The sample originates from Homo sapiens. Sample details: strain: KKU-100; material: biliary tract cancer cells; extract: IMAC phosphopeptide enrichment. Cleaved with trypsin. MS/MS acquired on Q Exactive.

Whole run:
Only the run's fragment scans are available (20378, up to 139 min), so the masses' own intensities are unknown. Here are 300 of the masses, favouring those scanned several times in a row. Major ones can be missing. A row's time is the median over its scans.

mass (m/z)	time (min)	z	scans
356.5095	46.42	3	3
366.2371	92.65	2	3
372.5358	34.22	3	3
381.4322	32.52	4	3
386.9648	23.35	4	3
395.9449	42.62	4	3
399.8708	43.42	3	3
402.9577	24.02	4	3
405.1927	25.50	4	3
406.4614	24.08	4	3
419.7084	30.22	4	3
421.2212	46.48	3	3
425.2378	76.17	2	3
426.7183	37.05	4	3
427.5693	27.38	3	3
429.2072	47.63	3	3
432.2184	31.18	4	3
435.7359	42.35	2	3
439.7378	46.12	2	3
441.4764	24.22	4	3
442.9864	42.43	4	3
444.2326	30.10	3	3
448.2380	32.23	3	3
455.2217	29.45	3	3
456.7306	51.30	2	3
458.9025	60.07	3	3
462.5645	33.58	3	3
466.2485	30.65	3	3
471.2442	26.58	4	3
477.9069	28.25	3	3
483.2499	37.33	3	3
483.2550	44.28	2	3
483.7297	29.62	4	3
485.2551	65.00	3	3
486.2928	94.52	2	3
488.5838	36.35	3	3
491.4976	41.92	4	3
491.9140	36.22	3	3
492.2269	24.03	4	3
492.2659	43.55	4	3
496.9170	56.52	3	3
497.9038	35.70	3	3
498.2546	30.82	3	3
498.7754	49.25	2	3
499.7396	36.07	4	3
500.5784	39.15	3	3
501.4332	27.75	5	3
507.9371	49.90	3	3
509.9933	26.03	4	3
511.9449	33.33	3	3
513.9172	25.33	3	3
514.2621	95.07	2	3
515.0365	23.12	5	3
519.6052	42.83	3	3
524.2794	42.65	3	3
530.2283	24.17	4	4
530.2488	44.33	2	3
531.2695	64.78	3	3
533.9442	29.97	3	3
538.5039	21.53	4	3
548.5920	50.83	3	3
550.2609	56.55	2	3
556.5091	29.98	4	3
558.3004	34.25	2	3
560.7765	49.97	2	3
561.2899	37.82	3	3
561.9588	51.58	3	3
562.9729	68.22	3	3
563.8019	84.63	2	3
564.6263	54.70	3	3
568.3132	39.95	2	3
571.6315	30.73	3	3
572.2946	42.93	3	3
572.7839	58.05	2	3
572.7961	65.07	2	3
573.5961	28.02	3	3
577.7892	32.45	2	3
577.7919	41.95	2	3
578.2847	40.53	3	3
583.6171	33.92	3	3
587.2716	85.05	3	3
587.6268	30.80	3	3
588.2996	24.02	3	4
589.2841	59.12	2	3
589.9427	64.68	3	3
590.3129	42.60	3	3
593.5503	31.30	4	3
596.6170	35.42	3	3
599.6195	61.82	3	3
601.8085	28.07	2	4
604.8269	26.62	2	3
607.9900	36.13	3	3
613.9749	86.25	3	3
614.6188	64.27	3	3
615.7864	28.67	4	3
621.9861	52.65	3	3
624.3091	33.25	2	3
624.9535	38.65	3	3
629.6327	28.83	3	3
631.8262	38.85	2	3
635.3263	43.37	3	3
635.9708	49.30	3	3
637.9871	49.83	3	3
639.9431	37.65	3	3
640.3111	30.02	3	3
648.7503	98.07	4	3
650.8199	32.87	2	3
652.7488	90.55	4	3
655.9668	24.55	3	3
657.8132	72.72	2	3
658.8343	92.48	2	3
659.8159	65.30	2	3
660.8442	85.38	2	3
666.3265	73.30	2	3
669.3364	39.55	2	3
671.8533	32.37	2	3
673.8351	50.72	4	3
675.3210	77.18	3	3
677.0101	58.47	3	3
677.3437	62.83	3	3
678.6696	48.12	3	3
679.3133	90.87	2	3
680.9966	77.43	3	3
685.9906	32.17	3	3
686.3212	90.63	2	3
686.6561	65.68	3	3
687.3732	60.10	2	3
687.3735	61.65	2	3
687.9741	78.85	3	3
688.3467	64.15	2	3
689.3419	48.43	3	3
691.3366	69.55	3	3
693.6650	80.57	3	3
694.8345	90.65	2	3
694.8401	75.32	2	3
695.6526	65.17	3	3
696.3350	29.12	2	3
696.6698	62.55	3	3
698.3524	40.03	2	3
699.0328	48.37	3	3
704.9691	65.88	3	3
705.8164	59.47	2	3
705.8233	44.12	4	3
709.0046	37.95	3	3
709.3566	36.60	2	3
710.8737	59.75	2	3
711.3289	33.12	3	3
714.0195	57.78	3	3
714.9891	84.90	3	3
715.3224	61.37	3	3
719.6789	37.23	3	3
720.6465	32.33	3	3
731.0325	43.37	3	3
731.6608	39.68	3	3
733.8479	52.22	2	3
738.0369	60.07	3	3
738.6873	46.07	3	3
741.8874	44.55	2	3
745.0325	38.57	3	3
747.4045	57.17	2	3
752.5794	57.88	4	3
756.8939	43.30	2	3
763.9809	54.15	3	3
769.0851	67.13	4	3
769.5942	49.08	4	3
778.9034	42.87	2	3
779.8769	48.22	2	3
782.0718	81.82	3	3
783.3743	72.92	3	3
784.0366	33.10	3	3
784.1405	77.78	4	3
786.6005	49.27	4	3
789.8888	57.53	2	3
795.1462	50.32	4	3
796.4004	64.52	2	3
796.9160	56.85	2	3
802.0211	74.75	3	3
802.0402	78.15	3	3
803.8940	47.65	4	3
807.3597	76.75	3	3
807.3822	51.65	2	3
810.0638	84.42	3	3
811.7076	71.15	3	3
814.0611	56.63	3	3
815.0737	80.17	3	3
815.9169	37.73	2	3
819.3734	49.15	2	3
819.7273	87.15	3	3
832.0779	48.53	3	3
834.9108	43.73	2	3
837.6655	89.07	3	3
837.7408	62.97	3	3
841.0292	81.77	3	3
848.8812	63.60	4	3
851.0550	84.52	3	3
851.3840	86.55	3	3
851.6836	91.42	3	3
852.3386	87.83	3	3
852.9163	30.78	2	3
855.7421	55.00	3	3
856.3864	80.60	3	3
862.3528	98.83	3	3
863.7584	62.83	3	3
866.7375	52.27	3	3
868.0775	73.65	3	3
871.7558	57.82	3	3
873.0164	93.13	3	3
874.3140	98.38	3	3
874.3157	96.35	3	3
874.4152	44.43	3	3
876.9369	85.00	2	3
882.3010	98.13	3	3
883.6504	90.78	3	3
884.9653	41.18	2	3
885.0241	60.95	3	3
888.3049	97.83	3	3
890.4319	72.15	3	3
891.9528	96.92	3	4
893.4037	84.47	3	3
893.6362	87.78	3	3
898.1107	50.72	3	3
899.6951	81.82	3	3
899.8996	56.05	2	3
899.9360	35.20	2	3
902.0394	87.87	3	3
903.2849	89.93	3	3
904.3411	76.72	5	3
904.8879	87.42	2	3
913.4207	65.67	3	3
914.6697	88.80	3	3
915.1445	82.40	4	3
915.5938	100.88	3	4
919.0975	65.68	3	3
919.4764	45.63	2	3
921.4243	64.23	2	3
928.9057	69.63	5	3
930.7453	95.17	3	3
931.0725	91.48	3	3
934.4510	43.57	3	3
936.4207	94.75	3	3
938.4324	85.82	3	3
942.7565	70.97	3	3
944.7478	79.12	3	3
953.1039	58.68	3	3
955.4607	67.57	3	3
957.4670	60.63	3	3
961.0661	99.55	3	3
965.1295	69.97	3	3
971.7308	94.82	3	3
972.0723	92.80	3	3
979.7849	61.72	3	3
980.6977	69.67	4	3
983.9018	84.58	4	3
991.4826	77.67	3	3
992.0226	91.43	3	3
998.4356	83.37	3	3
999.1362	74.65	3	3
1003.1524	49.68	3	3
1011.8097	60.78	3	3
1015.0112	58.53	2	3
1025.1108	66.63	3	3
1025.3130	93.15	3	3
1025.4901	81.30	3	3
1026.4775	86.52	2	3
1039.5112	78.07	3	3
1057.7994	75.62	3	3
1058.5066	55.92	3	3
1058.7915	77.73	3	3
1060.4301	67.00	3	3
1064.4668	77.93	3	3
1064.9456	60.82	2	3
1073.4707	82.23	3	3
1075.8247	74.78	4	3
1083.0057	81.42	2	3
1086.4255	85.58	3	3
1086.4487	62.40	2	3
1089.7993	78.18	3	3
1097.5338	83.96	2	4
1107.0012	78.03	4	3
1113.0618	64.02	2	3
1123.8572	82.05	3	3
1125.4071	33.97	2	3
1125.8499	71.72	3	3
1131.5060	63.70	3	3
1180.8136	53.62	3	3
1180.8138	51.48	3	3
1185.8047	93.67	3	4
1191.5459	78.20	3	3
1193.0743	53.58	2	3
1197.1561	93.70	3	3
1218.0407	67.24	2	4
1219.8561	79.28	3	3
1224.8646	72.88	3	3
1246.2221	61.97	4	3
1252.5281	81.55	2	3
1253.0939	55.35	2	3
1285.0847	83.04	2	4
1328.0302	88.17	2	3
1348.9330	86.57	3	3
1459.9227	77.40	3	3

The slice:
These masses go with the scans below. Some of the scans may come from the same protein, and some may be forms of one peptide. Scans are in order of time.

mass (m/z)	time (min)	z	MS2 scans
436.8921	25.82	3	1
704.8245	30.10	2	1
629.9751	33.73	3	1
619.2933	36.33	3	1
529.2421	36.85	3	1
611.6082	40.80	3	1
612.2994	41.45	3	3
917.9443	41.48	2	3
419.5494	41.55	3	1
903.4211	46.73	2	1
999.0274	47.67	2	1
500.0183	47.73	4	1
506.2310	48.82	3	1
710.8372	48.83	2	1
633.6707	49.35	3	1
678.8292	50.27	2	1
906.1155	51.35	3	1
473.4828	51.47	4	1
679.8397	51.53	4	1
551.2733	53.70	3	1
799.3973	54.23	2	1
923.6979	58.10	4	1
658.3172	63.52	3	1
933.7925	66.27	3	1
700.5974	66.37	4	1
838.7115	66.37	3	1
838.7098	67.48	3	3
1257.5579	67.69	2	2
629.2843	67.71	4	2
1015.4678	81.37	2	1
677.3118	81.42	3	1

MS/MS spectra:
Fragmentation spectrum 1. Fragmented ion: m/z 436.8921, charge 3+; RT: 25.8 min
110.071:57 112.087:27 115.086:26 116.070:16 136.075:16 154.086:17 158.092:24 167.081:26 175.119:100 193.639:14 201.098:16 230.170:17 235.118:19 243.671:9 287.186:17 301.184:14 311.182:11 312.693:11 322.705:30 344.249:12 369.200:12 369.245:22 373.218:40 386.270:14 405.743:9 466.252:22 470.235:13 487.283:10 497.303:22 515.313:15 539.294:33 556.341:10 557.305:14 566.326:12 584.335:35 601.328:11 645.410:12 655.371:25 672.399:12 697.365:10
Annotation: 175.119 [y(1) +R]; 373.218 [y(3) +PT]; 386.270 [b(1) +(tmt)-R]; 193.639 [b(1)²⁺]; 301.184 [b(3)²⁺ +QS]; 672.399 [b(4) +A]; 158.092 [y(1)-NH3]; 539.294 [y(5)-H3PO4]; 697.365 [y(7)-H3PO4]; 497.303 [b(2)-NH3]; 584.335 [b(3)-NH3]; 655.371 [b(4)-NH3]; 112.087 [immonium R-NH3]; 230.170 [cleaved tag]
Matches:
1. (tmt)-RQSAPS(ph)PTR (prob. 99%)

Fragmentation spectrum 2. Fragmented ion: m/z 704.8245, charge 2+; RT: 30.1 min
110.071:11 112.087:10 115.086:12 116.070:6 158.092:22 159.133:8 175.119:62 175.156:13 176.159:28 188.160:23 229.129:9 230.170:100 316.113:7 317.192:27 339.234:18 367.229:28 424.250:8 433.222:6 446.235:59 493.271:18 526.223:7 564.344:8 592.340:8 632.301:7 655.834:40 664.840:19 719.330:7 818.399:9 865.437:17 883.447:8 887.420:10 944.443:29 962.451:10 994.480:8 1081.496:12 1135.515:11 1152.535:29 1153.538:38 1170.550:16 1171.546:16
Annotation: 175.119 [y(1) +R]; 317.192 [y(3) +AA]; 446.235 [y(4) +E]; 632.301 [y(6) +AD]; 719.330 [y(7) +S]; 818.399 [y(8) +V]; 367.229 [b(1) +(tmt)-H]; 424.250 [b(2) +G]; 158.092 [y(1)-NH3]; 229.129 [y(2)-NH3]; 887.420 [y(9)-H3PO4]; 944.443 [y(10)-H3PO4]; 493.271 [b(3)-H3PO4]; 592.340 [b(4)-H3PO4]; 865.437 [b(7)-H3PO4]; 433.222 [b(7)-H3PO4²⁺]; 994.480 [b(8)-H3PO4]; 339.234 [a(1)]; 655.834 [prec-H3PO4²⁺]; 316.113 [internal ADE]; 110.071 [immonium H]; 112.087 [immonium R-NH3]; 230.170 [cleaved tag]
Matches:
1. (tmt)-HGS(ph)VSADEAAR (prob. 99%)

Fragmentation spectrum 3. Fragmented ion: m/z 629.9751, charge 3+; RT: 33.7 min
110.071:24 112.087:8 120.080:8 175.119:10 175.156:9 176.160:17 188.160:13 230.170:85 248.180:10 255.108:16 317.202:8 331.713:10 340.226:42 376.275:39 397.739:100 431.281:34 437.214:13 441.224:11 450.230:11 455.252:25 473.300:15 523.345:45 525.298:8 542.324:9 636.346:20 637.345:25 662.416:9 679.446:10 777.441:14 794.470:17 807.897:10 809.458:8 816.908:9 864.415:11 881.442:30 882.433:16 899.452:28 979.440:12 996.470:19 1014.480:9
Annotation: 376.275 [y(1) +K(tmt)]; 523.345 [y(2) +F]; 679.446 [y(3) +R]; 340.226 [y(3)²⁺]; 794.470 [y(4) +D]; 397.739 [y(4)²⁺]; 455.252 [y(5)²⁺ +N(deam)]; 317.202 [b(1) +(tmt)-S]; 473.300 [b(2) +R]; 662.416 [y(3)-NH3]; 331.713 [y(3)-NH3²⁺]; 777.441 [y(4)-NH3]; 542.324 [b(3)-H2O]; 881.442 [b(6)-H3PO4]; 441.224 [b(6)-H3PO4²⁺]; 996.470 [b(7)-H3PO4]; 110.071 [immonium H]; 112.087 [immonium R-NH3]; 120.080 [immonium F]; 230.170 [cleaved tag]
Matches:
1. (tmt)-SRSHS(ph)DN(deam)DRFK(tmt) (prob. 85%)

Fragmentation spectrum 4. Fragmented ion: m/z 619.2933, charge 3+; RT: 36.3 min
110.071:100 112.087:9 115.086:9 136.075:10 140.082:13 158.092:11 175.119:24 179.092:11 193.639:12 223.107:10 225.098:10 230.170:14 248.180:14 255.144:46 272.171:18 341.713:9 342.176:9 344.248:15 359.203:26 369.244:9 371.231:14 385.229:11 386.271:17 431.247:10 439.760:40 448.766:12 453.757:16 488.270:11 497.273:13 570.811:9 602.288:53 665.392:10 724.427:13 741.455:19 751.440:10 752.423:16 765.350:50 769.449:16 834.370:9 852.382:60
Annotation: 175.119 [y(1) +R]; 272.171 [y(2) +P]; 359.203 [y(3) +S]; 602.288 [y(6) +GGE]; 765.350 [y(7) +Y]; 852.382 [y(8) +S]; 386.271 [b(1) +(tmt)-R]; 193.639 [b(1)²⁺]; 158.092 [y(1)-NH3]; 255.144 [y(2)-NH3]; 342.176 [y(3)-NH3]; 834.370 [y(8)-H2O]; 341.713 [b(5)-H3PO4²⁺]; 769.449 [b(6)-H3PO4]; 385.229 [b(6)-H3PO4²⁺]; 453.757 [b(7)-H3PO4²⁺]; 497.273 [b(8)-H3PO4²⁺]; 225.098 [internal SH]; 110.071 [immonium H]; 112.087 [immonium R-NH3]; 136.075 [immonium Y]; 230.170 [cleaved tag]
Matches:
1. (tmt)-RLS(ph)GGSHSYGGESPR (prob. 80%)
2. (tmt)-RLSGGS(ph)HSYGGESPR (prob. 15%)
These differ only in where the modification sits.

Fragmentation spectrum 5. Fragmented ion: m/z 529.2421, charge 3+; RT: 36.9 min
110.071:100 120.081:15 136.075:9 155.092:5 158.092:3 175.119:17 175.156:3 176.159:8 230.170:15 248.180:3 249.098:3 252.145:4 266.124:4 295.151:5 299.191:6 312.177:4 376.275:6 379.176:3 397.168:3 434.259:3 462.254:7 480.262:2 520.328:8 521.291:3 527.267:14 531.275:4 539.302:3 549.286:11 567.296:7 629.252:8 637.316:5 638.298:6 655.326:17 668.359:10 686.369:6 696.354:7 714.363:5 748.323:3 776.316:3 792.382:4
Annotation: 175.119 [y(1) +R]; 312.177 [y(2) +H]; 527.267 [y(4) +SQ]; 655.326 [y(5) +Q]; 792.382 [y(6) +H]; 397.168 [b(1) +(tmt)-S(ph)]; 158.092 [y(1)-NH3]; 295.151 [y(2)-NH3]; 637.316 [y(5)-H2O]; 638.298 [y(5)-NH3]; 462.254 [b(2)-H3PO4]; 549.286 [b(3)-H3PO4]; 629.252 [b(3)-H2O]; 696.354 [b(4)-H3PO4]; 776.316 [b(4)-H2O]; 266.124 [internal HQ]; 110.071 [immonium H]; 120.081 [immonium F]; 136.075 [immonium Y]; 230.170 [cleaved tag]
Matches:
1. (tmt)-S(ph)YSFHQSQHR (prob. 95%)

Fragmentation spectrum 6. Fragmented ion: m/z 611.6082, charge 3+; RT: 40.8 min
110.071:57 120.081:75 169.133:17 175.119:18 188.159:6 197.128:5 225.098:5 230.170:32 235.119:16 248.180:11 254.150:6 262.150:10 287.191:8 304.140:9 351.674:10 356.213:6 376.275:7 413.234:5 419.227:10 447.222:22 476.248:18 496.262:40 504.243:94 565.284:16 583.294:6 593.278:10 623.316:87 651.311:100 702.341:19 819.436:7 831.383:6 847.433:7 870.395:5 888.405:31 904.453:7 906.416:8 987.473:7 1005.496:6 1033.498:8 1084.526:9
Annotation: 175.119 [y(1) +R]; 262.150 [y(2) +S]; 496.262 [y(4) +PH]; 287.191 [b(1) +(tmt)-G]; 447.222 [b(2) +C(cam)]; 504.243 [b(3) +G]; 651.311 [b(4) +F]; 847.433 [b(6) +PV]; 904.453 [b(7) +G]; 1033.498 [b(8) +E]; 565.284 [y(5)-H3PO4]; 702.341 [y(6)-H3PO4]; 351.674 [y(6)-H3PO4²⁺]; 831.383 [y(7)-H3PO4]; 888.405 [y(8)-H3PO4]; 987.473 [y(9)-H3PO4]; 1084.526 [y(10)-H3PO4]; 419.227 [a(2)]; 476.248 [a(3)]; 623.316 [a(4)]; 819.436 [a(6)]; 1005.496 [a(8)]; 169.133 [internal PV-CO]; 197.128 [internal PV]; 225.098 [internal HS]; 235.119 [internal PH]; 254.150 [internal PVG]; 110.071 [immonium H]; 120.081 [immonium F]; 230.170 [cleaved tag]
Matches:
1. (tmt)-GC(cam)GFPVGEHS(ph)PHSR (prob. 99%)

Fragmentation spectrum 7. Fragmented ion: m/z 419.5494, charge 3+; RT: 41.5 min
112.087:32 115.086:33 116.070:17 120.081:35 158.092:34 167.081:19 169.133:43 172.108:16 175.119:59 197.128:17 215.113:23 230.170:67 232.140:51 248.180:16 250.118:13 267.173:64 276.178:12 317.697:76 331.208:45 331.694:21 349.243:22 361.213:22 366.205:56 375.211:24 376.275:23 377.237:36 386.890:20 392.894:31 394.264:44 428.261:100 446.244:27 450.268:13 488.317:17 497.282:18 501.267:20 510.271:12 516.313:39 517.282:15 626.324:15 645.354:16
Annotation: 175.119 [y(1) +R]; 232.140 [y(2) +G]; 331.208 [y(3) +V]; 428.261 [y(4) +P]; 377.237 [b(1) +(tmt)-F]; 267.173 [b(2)²⁺ +R]; 331.694 [b(3)²⁺ +E]; 158.092 [y(1)-NH3]; 215.113 [y(2)-NH3]; 497.282 [y(5)-H3PO4]; 626.324 [y(6)-H3PO4]; 516.313 [b(2)-NH3]; 645.354 [b(3)-NH3]; 366.205 [b(4)-H3PO4²⁺]; 349.243 [a(1)]; 386.890 [prec-H3PO4³⁺]; 169.133 [internal PV-CO]; 197.128 [internal PV]; 112.087 [immonium R-NH3]; 120.081 [immonium F]; 230.170 [cleaved tag]
Matches:
1. (tmt)-FRES(ph)PVGR (prob. 99%)

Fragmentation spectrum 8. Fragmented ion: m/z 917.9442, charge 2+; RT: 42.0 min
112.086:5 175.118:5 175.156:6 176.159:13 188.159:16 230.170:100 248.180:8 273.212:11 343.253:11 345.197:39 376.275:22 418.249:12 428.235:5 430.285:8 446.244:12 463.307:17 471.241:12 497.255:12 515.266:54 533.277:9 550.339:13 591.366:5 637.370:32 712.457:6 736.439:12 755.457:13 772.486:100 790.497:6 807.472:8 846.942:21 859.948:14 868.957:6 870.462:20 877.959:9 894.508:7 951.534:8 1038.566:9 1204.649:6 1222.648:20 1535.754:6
Annotation: 376.275 [y(1) +K(tmt)]; 463.307 [y(2) +S]; 550.339 [y(3) +S]; 637.370 [y(4) +S]; 736.439 [y(5) +V]; 807.472 [y(6) +A]; 894.508 [y(7) +S]; 951.534 [y(8) +G]; 1038.566 [y(9) +S]; 1222.648 [y(11) +PS]; 345.197 [b(1) +(tmt)-D]; 446.244 [b(2) +T]; 428.235 [b(2)-H2O]; 515.266 [b(3)-H3PO4]; 418.249 [a(2)]; 868.957 [prec-H3PO4²⁺]; 230.170 [cleaved tag]
Matches:
1. (tmt)-DTS(ph)PSSGSAVSSSK(tmt) (prob. 70%)
2. (tmt)-DTSPS(ph)SGSAVSSSK(tmt) (prob. 25%)
These differ only in where the modification sits.

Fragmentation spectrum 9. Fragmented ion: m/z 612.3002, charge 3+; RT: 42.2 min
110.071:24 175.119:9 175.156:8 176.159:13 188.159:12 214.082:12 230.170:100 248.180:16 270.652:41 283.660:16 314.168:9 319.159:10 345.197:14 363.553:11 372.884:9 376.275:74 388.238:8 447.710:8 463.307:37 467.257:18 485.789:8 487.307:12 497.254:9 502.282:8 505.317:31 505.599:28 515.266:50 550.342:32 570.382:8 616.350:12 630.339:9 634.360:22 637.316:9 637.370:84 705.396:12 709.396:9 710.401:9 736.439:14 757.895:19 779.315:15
Annotation: 376.275 [y(1) +K(tmt)]; 463.307 [y(2) +S]; 550.342 [y(3) +S]; 637.370 [y(4) +S]; 736.439 [y(5) +V]; 345.197 [b(1) +(tmt)-D]; 515.266 [b(3)-H3PO4]; 779.315 [b(5)-H2O]; 230.170 [cleaved tag]
Matches:
1. (tmt)-DTS(ph)PSSGSAVSSSK(tmt) (prob. 80%)
2. (tmt)-DT(ph)SPSSGSAVSSSK(tmt) (prob. 10%)
These differ only in where the modification sits.

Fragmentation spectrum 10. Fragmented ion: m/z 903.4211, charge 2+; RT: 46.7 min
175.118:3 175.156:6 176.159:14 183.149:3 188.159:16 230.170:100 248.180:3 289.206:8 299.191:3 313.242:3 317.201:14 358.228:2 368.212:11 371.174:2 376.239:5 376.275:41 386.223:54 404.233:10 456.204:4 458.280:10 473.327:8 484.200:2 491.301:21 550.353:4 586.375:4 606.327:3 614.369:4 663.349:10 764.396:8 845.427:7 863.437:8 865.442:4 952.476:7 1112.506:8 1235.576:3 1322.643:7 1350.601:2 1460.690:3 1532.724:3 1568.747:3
Annotation: 376.275 [y(1) +K(tmt)]; 491.301 [y(2) +D]; 606.327 [y(3) +D]; 663.349 [y(4) +G]; 764.396 [y(5) +T]; 865.442 [y(6) +T]; 952.476 [y(7) +S]; 1112.506 [y(8) +C(cam)]; 1322.643 [y(10) +PI]; 317.201 [b(1) +(tmt)-S]; 484.200 [b(2) +S(ph)]; 386.223 [b(2)-H3PO4]; 289.206 [a(1)]; 456.204 [a(2)]; 371.174 [internal PIC(cam)]; 230.170 [cleaved tag]
Matches:
1. (tmt)-SS(ph)PIC(cam)STTGDDK(tmt) (prob. 98%)

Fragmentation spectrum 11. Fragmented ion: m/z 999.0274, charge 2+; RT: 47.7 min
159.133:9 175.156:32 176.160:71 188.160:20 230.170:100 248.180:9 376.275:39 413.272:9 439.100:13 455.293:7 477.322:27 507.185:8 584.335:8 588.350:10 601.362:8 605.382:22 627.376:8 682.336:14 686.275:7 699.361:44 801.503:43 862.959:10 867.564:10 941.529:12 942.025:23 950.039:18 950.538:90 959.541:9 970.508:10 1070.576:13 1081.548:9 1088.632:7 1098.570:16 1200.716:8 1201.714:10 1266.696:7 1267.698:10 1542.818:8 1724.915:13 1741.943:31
Annotation: 376.275 [y(1) +K(tmt)]; 477.322 [y(2) +T]; 605.382 [y(3) +Q]; 801.503 [y(5) +PV]; 1200.716 [y(9)]; 588.350 [y(3)-NH3]; 455.293 [b(2)-H3PO4]; 584.335 [b(3)-H3PO4]; 699.361 [b(4)-H3PO4]; 970.508 [b(7)-H3PO4]; 1098.570 [b(8)-H3PO4]; 950.039 [prec-H3PO4²⁺]; 230.170 [cleaved tag]; 1201.714 [y(9) M+1]
Matches:
1. (tmt)-S(ph)REDLSAQPVQTK(tmt) (prob. 99%)

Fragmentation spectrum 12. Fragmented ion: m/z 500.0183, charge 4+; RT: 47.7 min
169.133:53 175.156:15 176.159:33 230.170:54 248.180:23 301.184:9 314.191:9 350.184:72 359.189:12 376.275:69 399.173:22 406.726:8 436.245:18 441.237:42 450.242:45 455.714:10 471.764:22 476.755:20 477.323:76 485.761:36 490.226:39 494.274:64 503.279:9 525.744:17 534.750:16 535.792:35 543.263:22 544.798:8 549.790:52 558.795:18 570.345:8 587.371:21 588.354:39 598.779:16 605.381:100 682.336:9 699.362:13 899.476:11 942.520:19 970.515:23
Same neutral mass as scan 11, in a different charge state and at about the same time. Recurring here: scan 11's y(1), y(2) and y(3).
Annotation: 376.275 [y(1) +K(tmt)]; 477.323 [y(2) +T]; 605.381 [y(3) +Q]; 399.173 [b(4)²⁺]; 455.714 [b(5)²⁺ +L]; 534.750 [b(7)²⁺ +SA]; 598.779 [b(8)²⁺ +Q]; 587.371 [y(3)-H2O]; 588.354 [y(3)-NH3]; 699.362 [b(4)-H3PO4]; 350.184 [b(4)-H3PO4²⁺]; 406.726 [b(5)-H3PO4²⁺]; 899.476 [b(6)-H3PO4]; 450.242 [b(6)-H3PO4²⁺]; 490.226 [b(6)-H2O²⁺]; 970.515 [b(7)-H3PO4]; 485.761 [b(7)-H3PO4²⁺]; 525.744 [b(7)-H2O²⁺]; 549.790 [b(8)-H3PO4²⁺]; 230.170 [cleaved tag]
Matches:
1. (tmt)-S(ph)REDLSAQPVQTK(tmt) (prob. 99%)

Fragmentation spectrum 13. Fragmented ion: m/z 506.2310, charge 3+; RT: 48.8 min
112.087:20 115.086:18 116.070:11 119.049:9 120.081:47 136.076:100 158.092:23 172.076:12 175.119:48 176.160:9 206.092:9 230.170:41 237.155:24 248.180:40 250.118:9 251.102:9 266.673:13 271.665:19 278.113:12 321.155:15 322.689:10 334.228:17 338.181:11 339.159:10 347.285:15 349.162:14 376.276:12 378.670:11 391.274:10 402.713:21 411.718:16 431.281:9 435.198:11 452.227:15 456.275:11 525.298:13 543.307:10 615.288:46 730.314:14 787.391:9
Annotation: 175.119 [y(1) +R]; 338.181 [y(2) +Y]; 452.227 [y(3) +N]; 615.288 [y(4) +Y]; 730.314 [y(5) +D]; 237.155 [b(2)²⁺ +(tmt)-SR]; 158.092 [y(1)-NH3]; 321.155 [y(2)-NH3]; 435.198 [y(3)-NH3]; 456.275 [b(2)-NH3]; 271.665 [b(3)-H3PO4²⁺]; 402.713 [b(5)-H3PO4²⁺]; 250.118 [internal YN-CO]; 278.113 [internal YN]; 112.087 [immonium R-NH3]; 120.081 [immonium F]; 136.076 [immonium Y]; 230.170 [cleaved tag]
Matches:
1. (tmt)-SRS(ph)FDYNYR (prob. 98%)

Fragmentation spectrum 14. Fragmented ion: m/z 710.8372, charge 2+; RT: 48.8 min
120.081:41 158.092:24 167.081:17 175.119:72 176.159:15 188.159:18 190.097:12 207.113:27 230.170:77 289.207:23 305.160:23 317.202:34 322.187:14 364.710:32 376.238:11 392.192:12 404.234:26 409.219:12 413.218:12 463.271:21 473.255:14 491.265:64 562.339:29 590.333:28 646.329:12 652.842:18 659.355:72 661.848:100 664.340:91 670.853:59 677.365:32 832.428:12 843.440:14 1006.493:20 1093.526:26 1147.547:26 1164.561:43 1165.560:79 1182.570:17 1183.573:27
Annotation: 175.119 [y(1) +R]; 322.187 [y(2) +F]; 409.219 [y(3) +S]; 664.340 [y(6) +PSA]; 317.202 [b(1) +(tmt)-S]; 404.234 [b(2) +S]; 491.265 [b(3) +S]; 590.333 [b(4) +V]; 158.092 [y(1)-NH3]; 305.160 [y(2)-NH3]; 392.192 [y(3)-NH3]; 646.329 [y(6)-H2O]; 832.428 [y(8)-H3PO4]; 1006.493 [y(10)-H3PO4]; 473.255 [b(3)-H2O]; 659.355 [b(5)-H3PO4]; 843.440 [b(7)-H3PO4]; 289.207 [a(1)]; 376.238 [a(2)]; 463.271 [a(3)]; 562.339 [a(4)]; 661.848 [prec-H3PO4²⁺]; 120.081 [immonium F]; 230.170 [cleaved tag]
Matches:
1. (tmt)-SSSVS(ph)PSASFR (prob. 85%)
2. (tmt)-SSSVSPS(ph)ASFR (prob. 15%)
These differ only in where the modification sits.

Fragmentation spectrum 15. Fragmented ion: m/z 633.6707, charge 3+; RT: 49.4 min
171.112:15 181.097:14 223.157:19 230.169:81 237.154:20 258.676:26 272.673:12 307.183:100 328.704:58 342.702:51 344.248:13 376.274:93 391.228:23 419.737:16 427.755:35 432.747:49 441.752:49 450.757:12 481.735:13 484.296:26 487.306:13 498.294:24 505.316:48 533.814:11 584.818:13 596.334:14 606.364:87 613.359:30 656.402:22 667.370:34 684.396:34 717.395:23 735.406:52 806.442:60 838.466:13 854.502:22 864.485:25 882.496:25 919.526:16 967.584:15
Annotation: 376.274 [y(1) +K(tmt)]; 505.316 [y(2) +E]; 606.364 [y(3) +T]; 735.406 [y(4) +E]; 806.442 [y(5) +A]; 919.526 [y(6) +L]; 237.154 [b(2)²⁺ +(tmt)-RS]; 272.673 [b(3)²⁺ +A]; 487.306 [y(2)-H2O]; 717.395 [y(4)-H2O]; 613.359 [b(4)-H3PO4]; 307.183 [b(4)-H3PO4²⁺]; 684.396 [b(5)-H3PO4]; 342.702 [b(5)-H3PO4²⁺]; 391.228 [b(6)-H3PO4²⁺]; 882.496 [b(7)-H3PO4]; 441.752 [b(7)-H3PO4²⁺]; 481.735 [b(7)-H2O²⁺]; 498.294 [b(8)-H3PO4²⁺]; 533.814 [b(9)-H3PO4²⁺]; 230.169 [cleaved tag]
Matches:
1. (tmt)-RSAS(ph)APTLAETEK(tmt) (prob. 99%)

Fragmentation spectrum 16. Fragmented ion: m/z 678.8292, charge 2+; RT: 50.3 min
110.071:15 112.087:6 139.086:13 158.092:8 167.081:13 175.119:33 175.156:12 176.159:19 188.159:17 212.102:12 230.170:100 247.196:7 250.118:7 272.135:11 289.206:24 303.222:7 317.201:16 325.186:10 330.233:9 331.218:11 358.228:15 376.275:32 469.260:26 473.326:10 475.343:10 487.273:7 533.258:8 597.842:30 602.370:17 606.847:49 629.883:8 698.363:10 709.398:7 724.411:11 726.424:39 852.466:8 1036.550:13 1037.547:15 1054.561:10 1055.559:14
Annotation: 175.119 [y(1) +R]; 726.424 [y(6)]; 317.201 [b(1) +(tmt)-S]; 158.092 [y(1)-NH3]; 272.135 [y(2)-NH3]; 709.398 [y(6)-NH3]; 533.258 [b(3)-H3PO4]; 289.206 [a(1)]; 325.186 [internal PNL]; 112.087 [immonium R-NH3]; 230.170 [cleaved tag]
Matches:
1. (tmt)-SM(ox)S(ph)PNLLNR (prob. 90%)

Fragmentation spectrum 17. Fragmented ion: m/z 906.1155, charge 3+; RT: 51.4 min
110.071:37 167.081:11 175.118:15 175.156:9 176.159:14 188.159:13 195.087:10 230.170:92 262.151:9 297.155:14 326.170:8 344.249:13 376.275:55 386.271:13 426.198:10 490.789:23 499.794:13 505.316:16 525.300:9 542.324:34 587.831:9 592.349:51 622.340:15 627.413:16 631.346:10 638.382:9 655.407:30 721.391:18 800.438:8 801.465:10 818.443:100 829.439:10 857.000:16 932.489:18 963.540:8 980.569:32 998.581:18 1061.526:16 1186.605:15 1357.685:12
Annotation: 376.275 [y(1) +K(tmt)]; 505.316 [y(2) +E]; 592.349 [y(3) +S]; 721.391 [y(4) +E]; 818.443 [y(5) +P]; 932.489 [y(6) +N]; 1061.526 [y(7) +E]; 1357.685 [y(10) +PAQ]; 386.271 [b(1) +(tmt)-R]; 800.438 [y(5)-H2O]; 542.324 [b(3)-H3PO4]; 655.407 [b(4)-H3PO4]; 980.569 [b(7)-H3PO4]; 490.789 [b(7)-H3PO4²⁺]; 587.831 [b(9)-H3PO4²⁺]; 631.346 [b(10)-H3PO4²⁺]; 195.087 [internal HG]; 297.155 [internal PAQ]; 326.170 [internal PLD]; 426.198 [internal PAQE]; 110.071 [immonium H]; 230.170 [cleaved tag]
Matches:
1. (tmt)-RSS(ph)LPLDHGSPAQENPESEK(tmt) (prob. 50%)
2. (tmt)-RS(ph)SLPLDHGSPAQENPESEK(tmt) (prob. 25%)
3. (tmt)-RSSLPLDHGS(ph)PAQENPESEK(tmt) (prob. 20%)
These differ only in where the modification sits.

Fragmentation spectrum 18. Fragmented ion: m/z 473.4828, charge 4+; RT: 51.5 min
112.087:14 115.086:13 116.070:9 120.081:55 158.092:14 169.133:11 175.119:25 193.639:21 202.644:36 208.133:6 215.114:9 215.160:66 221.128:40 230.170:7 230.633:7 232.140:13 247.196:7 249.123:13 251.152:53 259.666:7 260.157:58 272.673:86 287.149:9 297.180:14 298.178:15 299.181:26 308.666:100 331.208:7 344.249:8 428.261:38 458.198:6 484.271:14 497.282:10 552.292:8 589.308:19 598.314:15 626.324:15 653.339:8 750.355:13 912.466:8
Annotation: 175.119 [y(1) +R]; 232.140 [y(2) +G]; 331.208 [y(3) +V]; 428.261 [y(4) +P]; 193.639 [b(1)²⁺ +(tmt)-R]; 251.152 [b(2)²⁺ +D]; 158.092 [y(1)-NH3]; 215.114 [y(2)-NH3]; 497.282 [y(5)-H3PO4]; 626.324 [y(6)-H3PO4]; 589.308 [y(10)-H3PO4²⁺]; 484.271 [b(2)-NH3]; 598.314 [b(3)-NH3]; 552.292 [internal TFFR]; 112.087 [immonium R-NH3]; 120.081 [immonium F]; 230.170 [cleaved tag]
Matches:
1. (tmt)-RDNTFFRES(ph)PVGR at M+1 (prob. 70%)
2. (tmt)-RDN(deam)T(ph)FFRESPVGR (prob. 25%)

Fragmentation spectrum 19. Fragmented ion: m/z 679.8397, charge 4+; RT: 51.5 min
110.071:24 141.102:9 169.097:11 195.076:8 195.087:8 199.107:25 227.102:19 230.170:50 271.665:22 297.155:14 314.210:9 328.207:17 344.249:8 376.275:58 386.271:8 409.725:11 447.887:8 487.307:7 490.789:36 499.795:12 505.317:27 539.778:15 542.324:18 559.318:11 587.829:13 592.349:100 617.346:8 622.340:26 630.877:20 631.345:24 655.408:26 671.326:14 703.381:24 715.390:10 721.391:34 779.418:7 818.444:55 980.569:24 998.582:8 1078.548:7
Annotation: 376.275 [y(1) +K(tmt)]; 505.317 [y(2) +E]; 592.349 [y(3) +S]; 721.391 [y(4) +E]; 818.444 [y(5) +P]; 409.725 [y(5)²⁺]; 386.271 [b(1) +(tmt)-R]; 1078.548 [b(7)]; 539.778 [b(7)²⁺]; 487.307 [y(2)-H2O]; 703.381 [y(4)-H2O]; 542.324 [b(3)-H3PO4]; 271.665 [b(3)-H3PO4²⁺]; 655.408 [b(4)-H3PO4]; 328.207 [b(4)-H3PO4²⁺]; 980.569 [b(7)-H3PO4]; 490.789 [b(7)-H3PO4²⁺]; 559.318 [b(8)-H3PO4²⁺]; 587.829 [b(9)-H3PO4²⁺]; 631.345 [b(10)-H3PO4²⁺]; 671.326 [b(10)-H2O²⁺]; 715.390 [b(12)-H3PO4²⁺]; 779.418 [b(13)-H3PO4²⁺]; 141.102 [internal PA-CO]; 169.097 [internal PA]; 195.087 [internal HG]; 199.107 [internal PE-CO]; 227.102 [internal PE]; 297.155 [internal PAQ]; 110.071 [immonium H]; 230.170 [cleaved tag]
Matches:
1. (tmt)-RSS(ph)LPLDHGSPAQENPESEK(tmt) (prob. 65%)
2. (tmt)-RS(ph)SLPLDHGSPAQENPESEK(tmt) (prob. 30%)
These differ only in where the modification sits.

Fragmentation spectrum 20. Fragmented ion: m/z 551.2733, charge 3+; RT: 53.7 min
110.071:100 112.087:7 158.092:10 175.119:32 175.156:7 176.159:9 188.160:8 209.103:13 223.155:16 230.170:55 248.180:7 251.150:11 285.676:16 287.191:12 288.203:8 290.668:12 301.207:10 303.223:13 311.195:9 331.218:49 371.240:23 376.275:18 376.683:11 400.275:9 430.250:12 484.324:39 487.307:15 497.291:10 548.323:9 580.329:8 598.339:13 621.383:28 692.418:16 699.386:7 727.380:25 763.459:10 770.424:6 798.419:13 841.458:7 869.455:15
Annotation: 175.119 [y(1) +R]; 288.203 [y(2) +L]; 548.323 [y(4) +IM(ox)]; 331.218 [b(1) +(tmt)-T]; 158.092 [y(1)-NH3]; 371.240 [y(3)-CH4SO]; 484.324 [y(4)-CH4SO]; 621.383 [y(5)-CH4SO]; 692.418 [y(6)-CH4SO]; 763.459 [y(7)-CH4SO]; 497.291 [b(3)-H3PO4]; 598.339 [b(4)-H3PO4]; 727.380 [b(5)-H3PO4]; 798.419 [b(6)-H3PO4]; 869.455 [b(7)-H3PO4]; 303.223 [a(1)]; 400.275 [a(2)]; 209.103 [internal AH]; 223.155 [internal HI-CO]; 251.150 [internal HI]; 110.071 [immonium H]; 112.087 [immonium R-NH3]; 230.170 [cleaved tag]
Matches:
1. (tmt)-TPS(ph)TEAAHIM(ox)LR (prob. 60%)
2. (tmt)-TPST(ph)EAAHIM(ox)LR (prob. 35%)
These differ only in where the modification sits.

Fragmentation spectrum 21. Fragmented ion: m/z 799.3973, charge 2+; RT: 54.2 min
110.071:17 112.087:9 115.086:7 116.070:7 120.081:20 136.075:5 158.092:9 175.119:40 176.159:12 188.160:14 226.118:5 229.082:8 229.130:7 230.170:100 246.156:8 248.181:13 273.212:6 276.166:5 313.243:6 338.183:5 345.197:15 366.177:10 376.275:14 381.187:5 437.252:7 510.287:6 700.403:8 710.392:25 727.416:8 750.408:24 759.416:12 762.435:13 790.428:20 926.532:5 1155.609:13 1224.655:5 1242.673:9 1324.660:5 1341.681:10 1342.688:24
Annotation: no assignments
Matches: not identified

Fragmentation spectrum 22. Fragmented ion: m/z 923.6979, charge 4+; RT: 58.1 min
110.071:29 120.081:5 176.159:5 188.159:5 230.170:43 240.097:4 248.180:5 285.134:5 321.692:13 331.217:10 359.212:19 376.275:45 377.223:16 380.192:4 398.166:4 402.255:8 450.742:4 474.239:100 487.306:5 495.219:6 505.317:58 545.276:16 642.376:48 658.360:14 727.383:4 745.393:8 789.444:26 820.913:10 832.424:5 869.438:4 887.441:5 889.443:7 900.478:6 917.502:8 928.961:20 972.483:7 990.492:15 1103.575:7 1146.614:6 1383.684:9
Annotation: 376.275 [y(1) +K(tmt)]; 505.317 [y(2) +E]; 642.376 [y(3) +H]; 321.692 [y(3)²⁺]; 789.444 [y(4) +F]; 917.502 [y(5) +Q]; 1146.614 [y(7) +TQ]; 820.913 [y(12)²⁺]; 869.438 [y(13)²⁺ +P]; 359.212 [b(1) +(tmt)-E]; 474.239 [b(2) +N(deam)]; 545.276 [b(3) +A]; 658.360 [b(4) +L]; 487.306 [y(2)-H2O]; 900.478 [y(5)-NH3]; 450.742 [y(5)-NH3²⁺]; 727.383 [b(5)-H3PO4]; 972.483 [b(8)-H3PO4]; 928.961 [b(15)-H3PO4²⁺]; 331.217 [a(1)]; 285.134 [internal FH]; 380.192 [internal PPGQ]; 398.166 [internal PGQD]; 495.219 [internal PPGQD]; 110.071 [immonium H]; 120.081 [immonium F]; 230.170 [cleaved tag]
Matches:
1. (tmt)-EN(deam)ALS(ph)SGTLQEEQRTPPPGQDTQQFHEK(tmt) (prob. 90%)

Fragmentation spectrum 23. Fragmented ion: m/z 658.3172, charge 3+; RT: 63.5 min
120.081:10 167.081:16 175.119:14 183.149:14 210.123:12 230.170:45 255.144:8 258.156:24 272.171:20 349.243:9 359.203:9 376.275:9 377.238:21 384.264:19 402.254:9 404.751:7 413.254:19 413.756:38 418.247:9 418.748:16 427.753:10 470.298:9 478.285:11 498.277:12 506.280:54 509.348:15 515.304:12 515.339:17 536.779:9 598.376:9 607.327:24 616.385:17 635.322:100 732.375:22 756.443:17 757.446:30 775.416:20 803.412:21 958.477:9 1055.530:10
Annotation: 175.119 [y(1) +R]; 272.171 [y(2) +P]; 515.304 [y(4) +SR]; 258.156 [y(4)²⁺]; 377.238 [b(1) +(tmt)-F]; 506.280 [b(2) +E]; 635.322 [b(3) +E]; 732.375 [b(4) +P]; 803.412 [b(5) +A]; 255.144 [y(2)-NH3]; 498.277 [y(4)-NH3]; 536.779 [y(9)-H3PO4²⁺]; 349.243 [a(1)]; 478.285 [a(2)]; 607.327 [a(3)]; 775.416 [a(5)]; 120.081 [immonium F]; 230.170 [cleaved tag]
Matches:
1. (tmt)-FEEPAPLS(ph)YDSRPR (prob. 95%)

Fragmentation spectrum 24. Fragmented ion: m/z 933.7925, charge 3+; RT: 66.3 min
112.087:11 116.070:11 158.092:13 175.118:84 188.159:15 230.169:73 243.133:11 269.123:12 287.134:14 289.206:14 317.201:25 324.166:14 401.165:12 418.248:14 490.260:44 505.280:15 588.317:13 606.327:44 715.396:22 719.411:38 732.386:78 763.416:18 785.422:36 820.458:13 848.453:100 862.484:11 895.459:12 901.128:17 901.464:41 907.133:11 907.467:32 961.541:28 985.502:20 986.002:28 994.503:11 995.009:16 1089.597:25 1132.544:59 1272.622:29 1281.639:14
Annotation: 175.118 [y(1) +R]; 490.260 [y(4) +SVE]; 732.386 [y(6) +IE]; 1132.544 [y(10)]; 317.201 [b(1) +(tmt)-S]; 418.248 [b(2) +T]; 505.280 [b(3) +S]; 606.327 [b(4) +T]; 719.411 [b(5) +L]; 848.453 [b(6) +E]; 961.541 [b(7) +I]; 1089.597 [b(8) +Q]; 715.396 [b(11)²⁺ +PSR]; 158.092 [y(1)-NH3]; 287.134 [y(2)-NH3]; 588.317 [b(4)-H2O]; 785.422 [b(13)-H3PO4²⁺]; 985.502 [b(17)-H3PO4²⁺]; 289.206 [a(1)]; 820.458 [a(6)]; 901.128 [prec-H3PO4³⁺]; 243.133 [internal LE]; 401.165 [internal PTSD]; 112.087 [immonium R-NH3]; 230.169 [cleaved tag]; 901.464 [prec-H3PO4³⁺ M+1]; 986.002 [b(17)-H3PO4²⁺ M+1]
Matches:
1. (tmt)-STSTLEIQPSRAS(ph)PTSDIESVER (prob. 98%)

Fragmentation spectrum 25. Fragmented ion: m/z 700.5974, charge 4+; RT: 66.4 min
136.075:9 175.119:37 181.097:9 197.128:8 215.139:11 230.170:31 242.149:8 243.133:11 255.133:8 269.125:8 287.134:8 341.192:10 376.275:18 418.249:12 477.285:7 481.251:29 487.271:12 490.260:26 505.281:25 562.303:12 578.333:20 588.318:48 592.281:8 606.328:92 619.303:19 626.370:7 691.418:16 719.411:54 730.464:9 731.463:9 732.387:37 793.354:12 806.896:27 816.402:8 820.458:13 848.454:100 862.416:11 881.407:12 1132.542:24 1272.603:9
Same neutral mass as scan 24, at another charge and at about the same time. Recurring here: scan 24's b(3), b(4), b(5), b(6), y(1), y(4), y(6) and y(10).
Annotation: 175.119 [y(1) +R]; 490.260 [y(4) +SVE]; 619.303 [y(5) +E]; 732.387 [y(6) +I]; 1132.542 [y(10)]; 418.249 [b(2) +(tmt)-ST]; 505.281 [b(3) +S]; 606.328 [b(4) +T]; 719.411 [b(5) +L]; 848.454 [b(6) +E]; 287.134 [y(2)-NH3]; 1272.603 [y(12)-H3PO4]; 806.896 [y(15)-H3PO4²⁺]; 487.271 [b(3)-H2O]; 588.318 [b(4)-H2O]; 477.285 [a(3)]; 578.333 [a(4)]; 691.418 [a(5)]; 820.458 [a(6)]; 197.128 [internal TL-H2O]; 215.139 [internal TL]; 242.149 [internal IQ]; 243.133 [internal LE]; 341.192 [internal PSR]; 230.170 [cleaved tag]
Matches:
1. (tmt)-STSTLEIQPSRAS(ph)PTSDIESVER (prob. 85%)
2. (tmt)-STSTLEIQPS(ph)RASPTSDIESVER (prob. 10%)
These differ only in where the modification sits.

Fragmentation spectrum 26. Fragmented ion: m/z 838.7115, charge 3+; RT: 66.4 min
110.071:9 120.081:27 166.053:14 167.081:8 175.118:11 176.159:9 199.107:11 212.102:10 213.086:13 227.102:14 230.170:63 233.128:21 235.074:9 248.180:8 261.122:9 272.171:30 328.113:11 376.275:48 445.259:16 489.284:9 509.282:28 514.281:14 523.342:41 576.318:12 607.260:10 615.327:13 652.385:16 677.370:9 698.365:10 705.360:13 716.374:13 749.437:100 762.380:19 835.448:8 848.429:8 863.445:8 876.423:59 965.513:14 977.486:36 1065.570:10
Annotation: 376.275 [y(1) +K(tmt)]; 523.342 [y(2) +F]; 652.385 [y(3) +E]; 749.437 [y(4) +P]; 965.513 [y(6) +SE]; 445.259 [b(2) +(tmt)-SQ]; 514.281 [b(3)-H3PO4]; 615.327 [b(4)-H3PO4]; 716.374 [b(5)-H3PO4]; 863.445 [b(6)-H3PO4]; 977.486 [b(7)-H3PO4]; 199.107 [internal EP-CO]; 212.102 [internal NP]; 213.086 [internal PD]; 227.102 [internal EP]; 235.074 [internal M(ox)S]; 328.113 [internal PDD]; 120.081 [immonium F]; 230.170 [cleaved tag]
Matches:
1. (tmt)-SQS(ph)TTFNPDDM(ox)SEPEFK(tmt) (prob. 60%)
2. (tmt)-SQST(ph)TFNPDDM(ox)SEPEFK(tmt) (prob. 20%)
3. (tmt)-SQSTT(ph)FNPDDM(ox)SEPEFK(tmt) (prob. 15%)
These differ only in where the modification sits.

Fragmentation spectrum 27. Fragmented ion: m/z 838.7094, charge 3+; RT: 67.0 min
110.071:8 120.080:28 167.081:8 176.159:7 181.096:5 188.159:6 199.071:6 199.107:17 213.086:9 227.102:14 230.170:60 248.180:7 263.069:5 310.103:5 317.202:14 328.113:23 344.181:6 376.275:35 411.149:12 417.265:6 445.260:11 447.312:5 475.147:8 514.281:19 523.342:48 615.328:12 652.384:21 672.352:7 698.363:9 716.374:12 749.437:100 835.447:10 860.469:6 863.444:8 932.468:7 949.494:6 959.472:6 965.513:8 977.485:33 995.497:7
Annotation: 376.275 [y(1) +K(tmt)]; 523.342 [y(2) +F]; 652.384 [y(3) +E]; 749.437 [y(4) +P]; 965.513 [y(6) +SE]; 317.202 [b(1) +(tmt)-S]; 445.260 [b(2) +Q]; 860.469 [y(5)-H2O]; 514.281 [b(3)-H3PO4]; 615.328 [b(4)-H3PO4]; 716.374 [b(5)-H3PO4]; 863.444 [b(6)-H3PO4]; 977.485 [b(7)-H3PO4]; 417.265 [a(2)]; 199.107 [internal EP-CO]; 213.086 [internal PD]; 227.102 [internal EP]; 263.069 [internal DM(ox)]; 328.113 [internal PDD]; 475.147 [internal PDDM(ox)]; 120.080 [immonium F]; 230.170 [cleaved tag]
Matches:
1. (tmt)-SQS(ph)TTFNPDDM(ox)SEPEFK(tmt) (prob. 70%)
2. (tmt)-SQST(ph)TFNPDDM(ox)SEPEFK(tmt) (prob. 20%)
3. (tmt)-SQSTT(ph)FNPDDM(ox)SEPEFK(tmt) (prob. 10%)
These differ only in where the modification sits.

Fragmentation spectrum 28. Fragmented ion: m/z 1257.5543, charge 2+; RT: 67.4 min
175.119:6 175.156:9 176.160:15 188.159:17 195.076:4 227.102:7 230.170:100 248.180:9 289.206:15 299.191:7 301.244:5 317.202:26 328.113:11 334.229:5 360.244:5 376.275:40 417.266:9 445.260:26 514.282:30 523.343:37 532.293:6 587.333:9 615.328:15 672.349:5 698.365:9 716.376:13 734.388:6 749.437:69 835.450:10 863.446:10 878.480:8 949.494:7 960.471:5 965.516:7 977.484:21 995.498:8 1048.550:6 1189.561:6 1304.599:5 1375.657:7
Annotation: 376.275 [y(1) +K(tmt)]; 523.343 [y(2) +F]; 749.437 [y(4) +PE]; 878.480 [y(5) +E]; 965.516 [y(6) +S]; 317.202 [b(1) +(tmt)-S]; 445.260 [b(2) +Q]; 532.293 [b(3) +S]; 1048.550 [y(7)-CH4SO]; 1375.657 [y(10)-CH4SO]; 514.282 [b(3)-H2O]; 615.328 [b(4)-H3PO4]; 716.376 [b(5)-H3PO4]; 863.446 [b(6)-H3PO4]; 977.484 [b(7)-H3PO4]; 1189.561 [b(9)-H3PO4]; 1304.599 [b(10)-H3PO4]; 289.206 [a(1)]; 417.266 [a(2)]; 227.102 [internal EP]; 328.113 [internal PDD]; 230.170 [cleaved tag]
Matches:
1. (tmt)-SQST(ph)TFNPDDM(ox)SEPEFK(tmt) (prob. 50%)
2. (tmt)-SQSTT(ph)FNPDDM(ox)SEPEFK(tmt) (prob. 25%)
3. (tmt)-SQS(ph)TTFNPDDM(ox)SEPEFK(tmt) (prob. 10%)
4. (tmt)-SQSTTFNPDDM(ox)S(ph)EPEFK(tmt) (prob. 5%)
These differ only in where the modification sits.

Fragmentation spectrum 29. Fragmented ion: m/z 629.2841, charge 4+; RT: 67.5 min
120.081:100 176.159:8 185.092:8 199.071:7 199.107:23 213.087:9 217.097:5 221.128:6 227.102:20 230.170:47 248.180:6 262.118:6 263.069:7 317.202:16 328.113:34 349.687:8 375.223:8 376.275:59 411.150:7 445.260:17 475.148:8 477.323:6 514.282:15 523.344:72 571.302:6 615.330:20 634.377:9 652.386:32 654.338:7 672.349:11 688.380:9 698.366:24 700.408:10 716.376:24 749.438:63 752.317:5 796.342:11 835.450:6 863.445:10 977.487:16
Annotation: 376.275 [y(1) +K(tmt)]; 523.344 [y(2) +F]; 652.386 [y(3) +E]; 749.438 [y(4) +P]; 375.223 [y(4)²⁺]; 317.202 [b(1) +(tmt)-S]; 445.260 [b(2) +Q]; 634.377 [y(3)-H2O]; 514.282 [b(3)-H3PO4]; 615.330 [b(4)-H3PO4]; 716.376 [b(5)-H3PO4]; 796.342 [b(5)-H2O]; 863.445 [b(6)-H3PO4]; 977.487 [b(7)-H3PO4]; 185.092 [internal PD-CO]; 199.107 [internal EP-CO]; 213.087 [internal PD]; 227.102 [internal EP]; 262.118 [internal FN]; 263.069 [internal DM(ox)]; 328.113 [internal PDD]; 475.148 [internal PDDM(ox)]; 120.081 [immonium F]; 230.170 [cleaved tag]
Matches:
1. (tmt)-SQS(ph)TTFNPDDM(ox)SEPEFK(tmt) (prob. 85%)
2. (tmt)-SQST(ph)TFNPDDM(ox)SEPEFK(tmt) (prob. 10%)
These differ only in where the modification sits.

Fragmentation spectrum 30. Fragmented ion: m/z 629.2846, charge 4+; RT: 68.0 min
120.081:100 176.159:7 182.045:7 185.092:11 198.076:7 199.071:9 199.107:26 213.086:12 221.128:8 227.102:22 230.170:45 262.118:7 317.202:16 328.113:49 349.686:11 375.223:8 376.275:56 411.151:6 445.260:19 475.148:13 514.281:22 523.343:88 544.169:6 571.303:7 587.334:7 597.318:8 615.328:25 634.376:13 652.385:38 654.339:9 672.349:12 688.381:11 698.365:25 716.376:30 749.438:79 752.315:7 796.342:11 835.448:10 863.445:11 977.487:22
Same precursor as scan 29. Recurring here: that scan's b(1), b(2), y(1), y(2), y(3), y(4) and y(4)²⁺.
Annotation: 376.275 [y(1) +K(tmt)]; 523.343 [y(2) +F]; 652.385 [y(3) +E]; 749.438 [y(4) +P]; 375.223 [y(4)²⁺]; 317.202 [b(1) +(tmt)-S]; 445.260 [b(2) +Q]; 634.376 [y(3)-H2O]; 514.281 [b(3)-H3PO4]; 615.328 [b(4)-H3PO4]; 716.376 [b(5)-H3PO4]; 796.342 [b(5)-H2O]; 863.445 [b(6)-H3PO4]; 977.487 [b(7)-H3PO4]; 185.092 [internal PD-CO]; 199.107 [internal EP-CO]; 213.086 [internal PD]; 227.102 [internal EP]; 262.118 [internal FN]; 328.113 [internal PDD]; 475.148 [internal PDDM(ox)]; 120.081 [immonium F]; 230.170 [cleaved tag]
Matches:
1. (tmt)-SQS(ph)TTFNPDDM(ox)SEPEFK(tmt) (prob. 85%)
2. (tmt)-SQST(ph)TFNPDDM(ox)SEPEFK(tmt) (prob. 10%)
These differ only in where the modification sits.

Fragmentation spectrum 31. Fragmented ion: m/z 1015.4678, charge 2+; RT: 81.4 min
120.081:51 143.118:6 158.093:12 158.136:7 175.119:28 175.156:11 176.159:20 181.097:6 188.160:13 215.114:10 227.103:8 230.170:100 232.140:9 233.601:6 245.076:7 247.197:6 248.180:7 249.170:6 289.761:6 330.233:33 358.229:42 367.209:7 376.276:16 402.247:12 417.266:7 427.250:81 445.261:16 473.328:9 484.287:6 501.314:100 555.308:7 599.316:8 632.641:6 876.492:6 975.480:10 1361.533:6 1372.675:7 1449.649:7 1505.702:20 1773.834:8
Annotation: 175.119 [y(1) +R]; 232.140 [y(2) +G]; 402.247 [y(4) +GL]; 501.314 [y(5) +V]; 876.492 [y(8) +FLD]; 1505.702 [y(13)]; 358.229 [b(1) +(tmt)-Q]; 158.093 [y(1)-NH3]; 215.114 [y(2)-NH3]; 484.287 [y(5)-NH3]; 599.316 [y(6)-NH3]; 427.250 [b(2)-H3PO4]; 330.233 [a(1)]; 227.103 [internal PE]; 120.081 [immonium F]; 230.170 [cleaved tag]
Matches:
1. (tmt)-QS(ph)PEC(cam)ENFLDVGLGR (prob. 99%)

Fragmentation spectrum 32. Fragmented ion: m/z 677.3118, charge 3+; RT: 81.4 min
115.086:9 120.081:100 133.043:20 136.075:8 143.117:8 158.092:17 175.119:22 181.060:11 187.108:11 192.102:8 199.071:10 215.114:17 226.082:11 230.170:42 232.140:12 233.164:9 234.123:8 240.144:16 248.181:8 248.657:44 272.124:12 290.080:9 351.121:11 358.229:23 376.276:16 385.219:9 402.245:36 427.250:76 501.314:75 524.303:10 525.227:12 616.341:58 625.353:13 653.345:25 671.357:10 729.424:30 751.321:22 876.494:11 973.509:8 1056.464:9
Same neutral mass as scan 31, at another charge and at about the same time. The peaks in common include that scan's b(1), y(1), y(2), y(4), y(5) and y(8).
Annotation: 175.119 [y(1) +R]; 232.140 [y(2) +G]; 402.245 [y(4) +GL]; 501.314 [y(5) +V]; 616.341 [y(6) +D]; 729.424 [y(7) +L]; 876.494 [y(8) +F]; 358.229 [b(1) +(tmt)-Q]; 525.227 [b(2) +S(ph)]; 751.321 [b(4) +PE]; 158.092 [y(1)-NH3]; 215.114 [y(2)-NH3]; 385.219 [y(4)-NH3]; 973.509 [y(9)-NH3]; 427.250 [b(2)-H3PO4]; 524.303 [b(3)-H3PO4]; 653.345 [b(4)-H3PO4]; 1056.464 [b(7)-H3PO4]; 272.124 [internal DVG]; 290.080 [internal EC(cam)]; 120.081 [immonium F]; 133.043 [immonium C(cam)]; 230.170 [cleaved tag]
Matches:
1. (tmt)-QS(ph)PEC(cam)ENFLDVGLGR (prob. 99%)

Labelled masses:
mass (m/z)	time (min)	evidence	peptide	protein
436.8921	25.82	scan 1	(tmt)-RQSAPS(ph)PTR	RAPGEF1
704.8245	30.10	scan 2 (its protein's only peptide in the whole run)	(tmt)-HGS(ph)VSADEAAR	CLN6 (rests on one peptide)
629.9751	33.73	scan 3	(tmt)-SRSHS(ph)DN(deam)DRFK(tmt)	SRSF10
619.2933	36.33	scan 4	(tmt)-RLS(ph)GGSHSYGGESPR (site uncertain)	RAPGEF1
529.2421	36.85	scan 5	(tmt)-S(ph)YSFHQSQHR	PPHLN1
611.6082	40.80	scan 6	(tmt)-GC(cam)GFPVGEHS(ph)PHSR	MTCL1
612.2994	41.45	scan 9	(tmt)-DTS(ph)PSSGSAVSSSK(tmt) (site uncertain)	PPHLN1
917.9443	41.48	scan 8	(tmt)-DTS(ph)PSSGSAVSSSK(tmt) (site uncertain)	PPHLN1
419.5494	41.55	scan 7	(tmt)-FRES(ph)PVGR	PPHLN1
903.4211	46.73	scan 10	(tmt)-SS(ph)PIC(cam)STTGDDK(tmt)	AKAP13
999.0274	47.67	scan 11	(tmt)-S(ph)REDLSAQPVQTK(tmt)	TJP1
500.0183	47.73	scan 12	(tmt)-S(ph)REDLSAQPVQTK(tmt)	TJP1
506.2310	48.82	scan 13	(tmt)-SRS(ph)FDYNYR	SRSF10
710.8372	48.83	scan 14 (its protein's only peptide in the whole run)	(tmt)-SSSVS(ph)PSASFR (site uncertain)	TLE4 (rests on one peptide)
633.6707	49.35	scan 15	(tmt)-RSAS(ph)APTLAETEK(tmt)	a variant or close relative of PPFIBP1
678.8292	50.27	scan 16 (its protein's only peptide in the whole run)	(tmt)-SM(ox)S(ph)PNLLNR	MARF1 (rests on one peptide)
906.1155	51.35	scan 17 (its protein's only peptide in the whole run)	(tmt)-RSS(ph)LPLDHGSPAQENPESEK(tmt) (site uncertain)	DENND4C (rests on one peptide)
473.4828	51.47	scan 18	(tmt)-RDNTFFRES(ph)PVGR at M+1 (modification uncertain)	PPHLN1
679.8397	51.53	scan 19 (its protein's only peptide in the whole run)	(tmt)-RSS(ph)LPLDHGSPAQENPESEK(tmt) (site uncertain)	DENND4C (rests on one peptide)
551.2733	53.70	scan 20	(tmt)-TPS(ph)TEAAHIM(ox)LR (site uncertain)	TJP1
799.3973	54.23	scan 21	unknown	-
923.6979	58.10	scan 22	(tmt)-EN(deam)ALS(ph)SGTLQEEQRTPPPGQDTQQFHEK(tmt)	AKAP13
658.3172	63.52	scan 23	(tmt)-FEEPAPLS(ph)YDSRPR	TJP1
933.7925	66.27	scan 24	(tmt)-STSTLEIQPSRAS(ph)PTSDIESVER	DCAF5
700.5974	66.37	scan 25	(tmt)-STSTLEIQPSRAS(ph)PTSDIESVER (site uncertain)	DCAF5
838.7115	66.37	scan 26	(tmt)-SQS(ph)TTFNPDDM(ox)SEPEFK(tmt) (site uncertain)	PPFIBP1
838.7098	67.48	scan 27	(tmt)-SQS(ph)TTFNPDDM(ox)SEPEFK(tmt) (site uncertain)	PPFIBP1
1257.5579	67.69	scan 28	(tmt)-SQST(ph)TFNPDDM(ox)SEPEFK(tmt) (site uncertain)	PPFIBP1
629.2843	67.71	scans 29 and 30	(tmt)-SQS(ph)TTFNPDDM(ox)SEPEFK(tmt) (site uncertain)	PPFIBP1
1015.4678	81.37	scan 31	(tmt)-QS(ph)PEC(cam)ENFLDVGLGR	AKAP13
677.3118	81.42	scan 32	(tmt)-QS(ph)PEC(cam)ENFLDVGLGR	AKAP13

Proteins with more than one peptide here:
- Scans 1 and 4: 2 peptides of Rap guanine nucleotide exchange factor 1 (RAPGEF1, Q13905). These scans cover residues 291-299 and 333-347 of its 1077 residues.
- Scans 3 and 13: 2 peptides of Serine/arginine-rich splicing factor 10 (SRSF10, O75494). These scans cover residues 131-139 and 156-166 of its 262 residues.
- Scans 5, 7, 8, 9 and 18: 4 peptides of Periphilin-1 (PPHLN1, Q8NEY8). These scans cover residues 125-137, 161-170 and 203-216 of its 458 residues.
- Scans 10, 22, 31 and 32: 3 peptides of A-kinase anchor protein 13 (AKAP13, Q12802). These scans cover residues 649-660, 939-966 and 1410-1424 of its 2813 residues.
- Scans 11, 12, 20 and 23: 3 peptides of Tight junction protein 1 (TJP1, Q07157). These scans cover residues 617-629, 976-987 and 1132-1145 of its 1748 residues.
- Scans 15, 26, 27, 28, 29 and 30: 2 peptides of Liprin-beta-1 (PPFIBP1, Q86W92) or of its close relatives.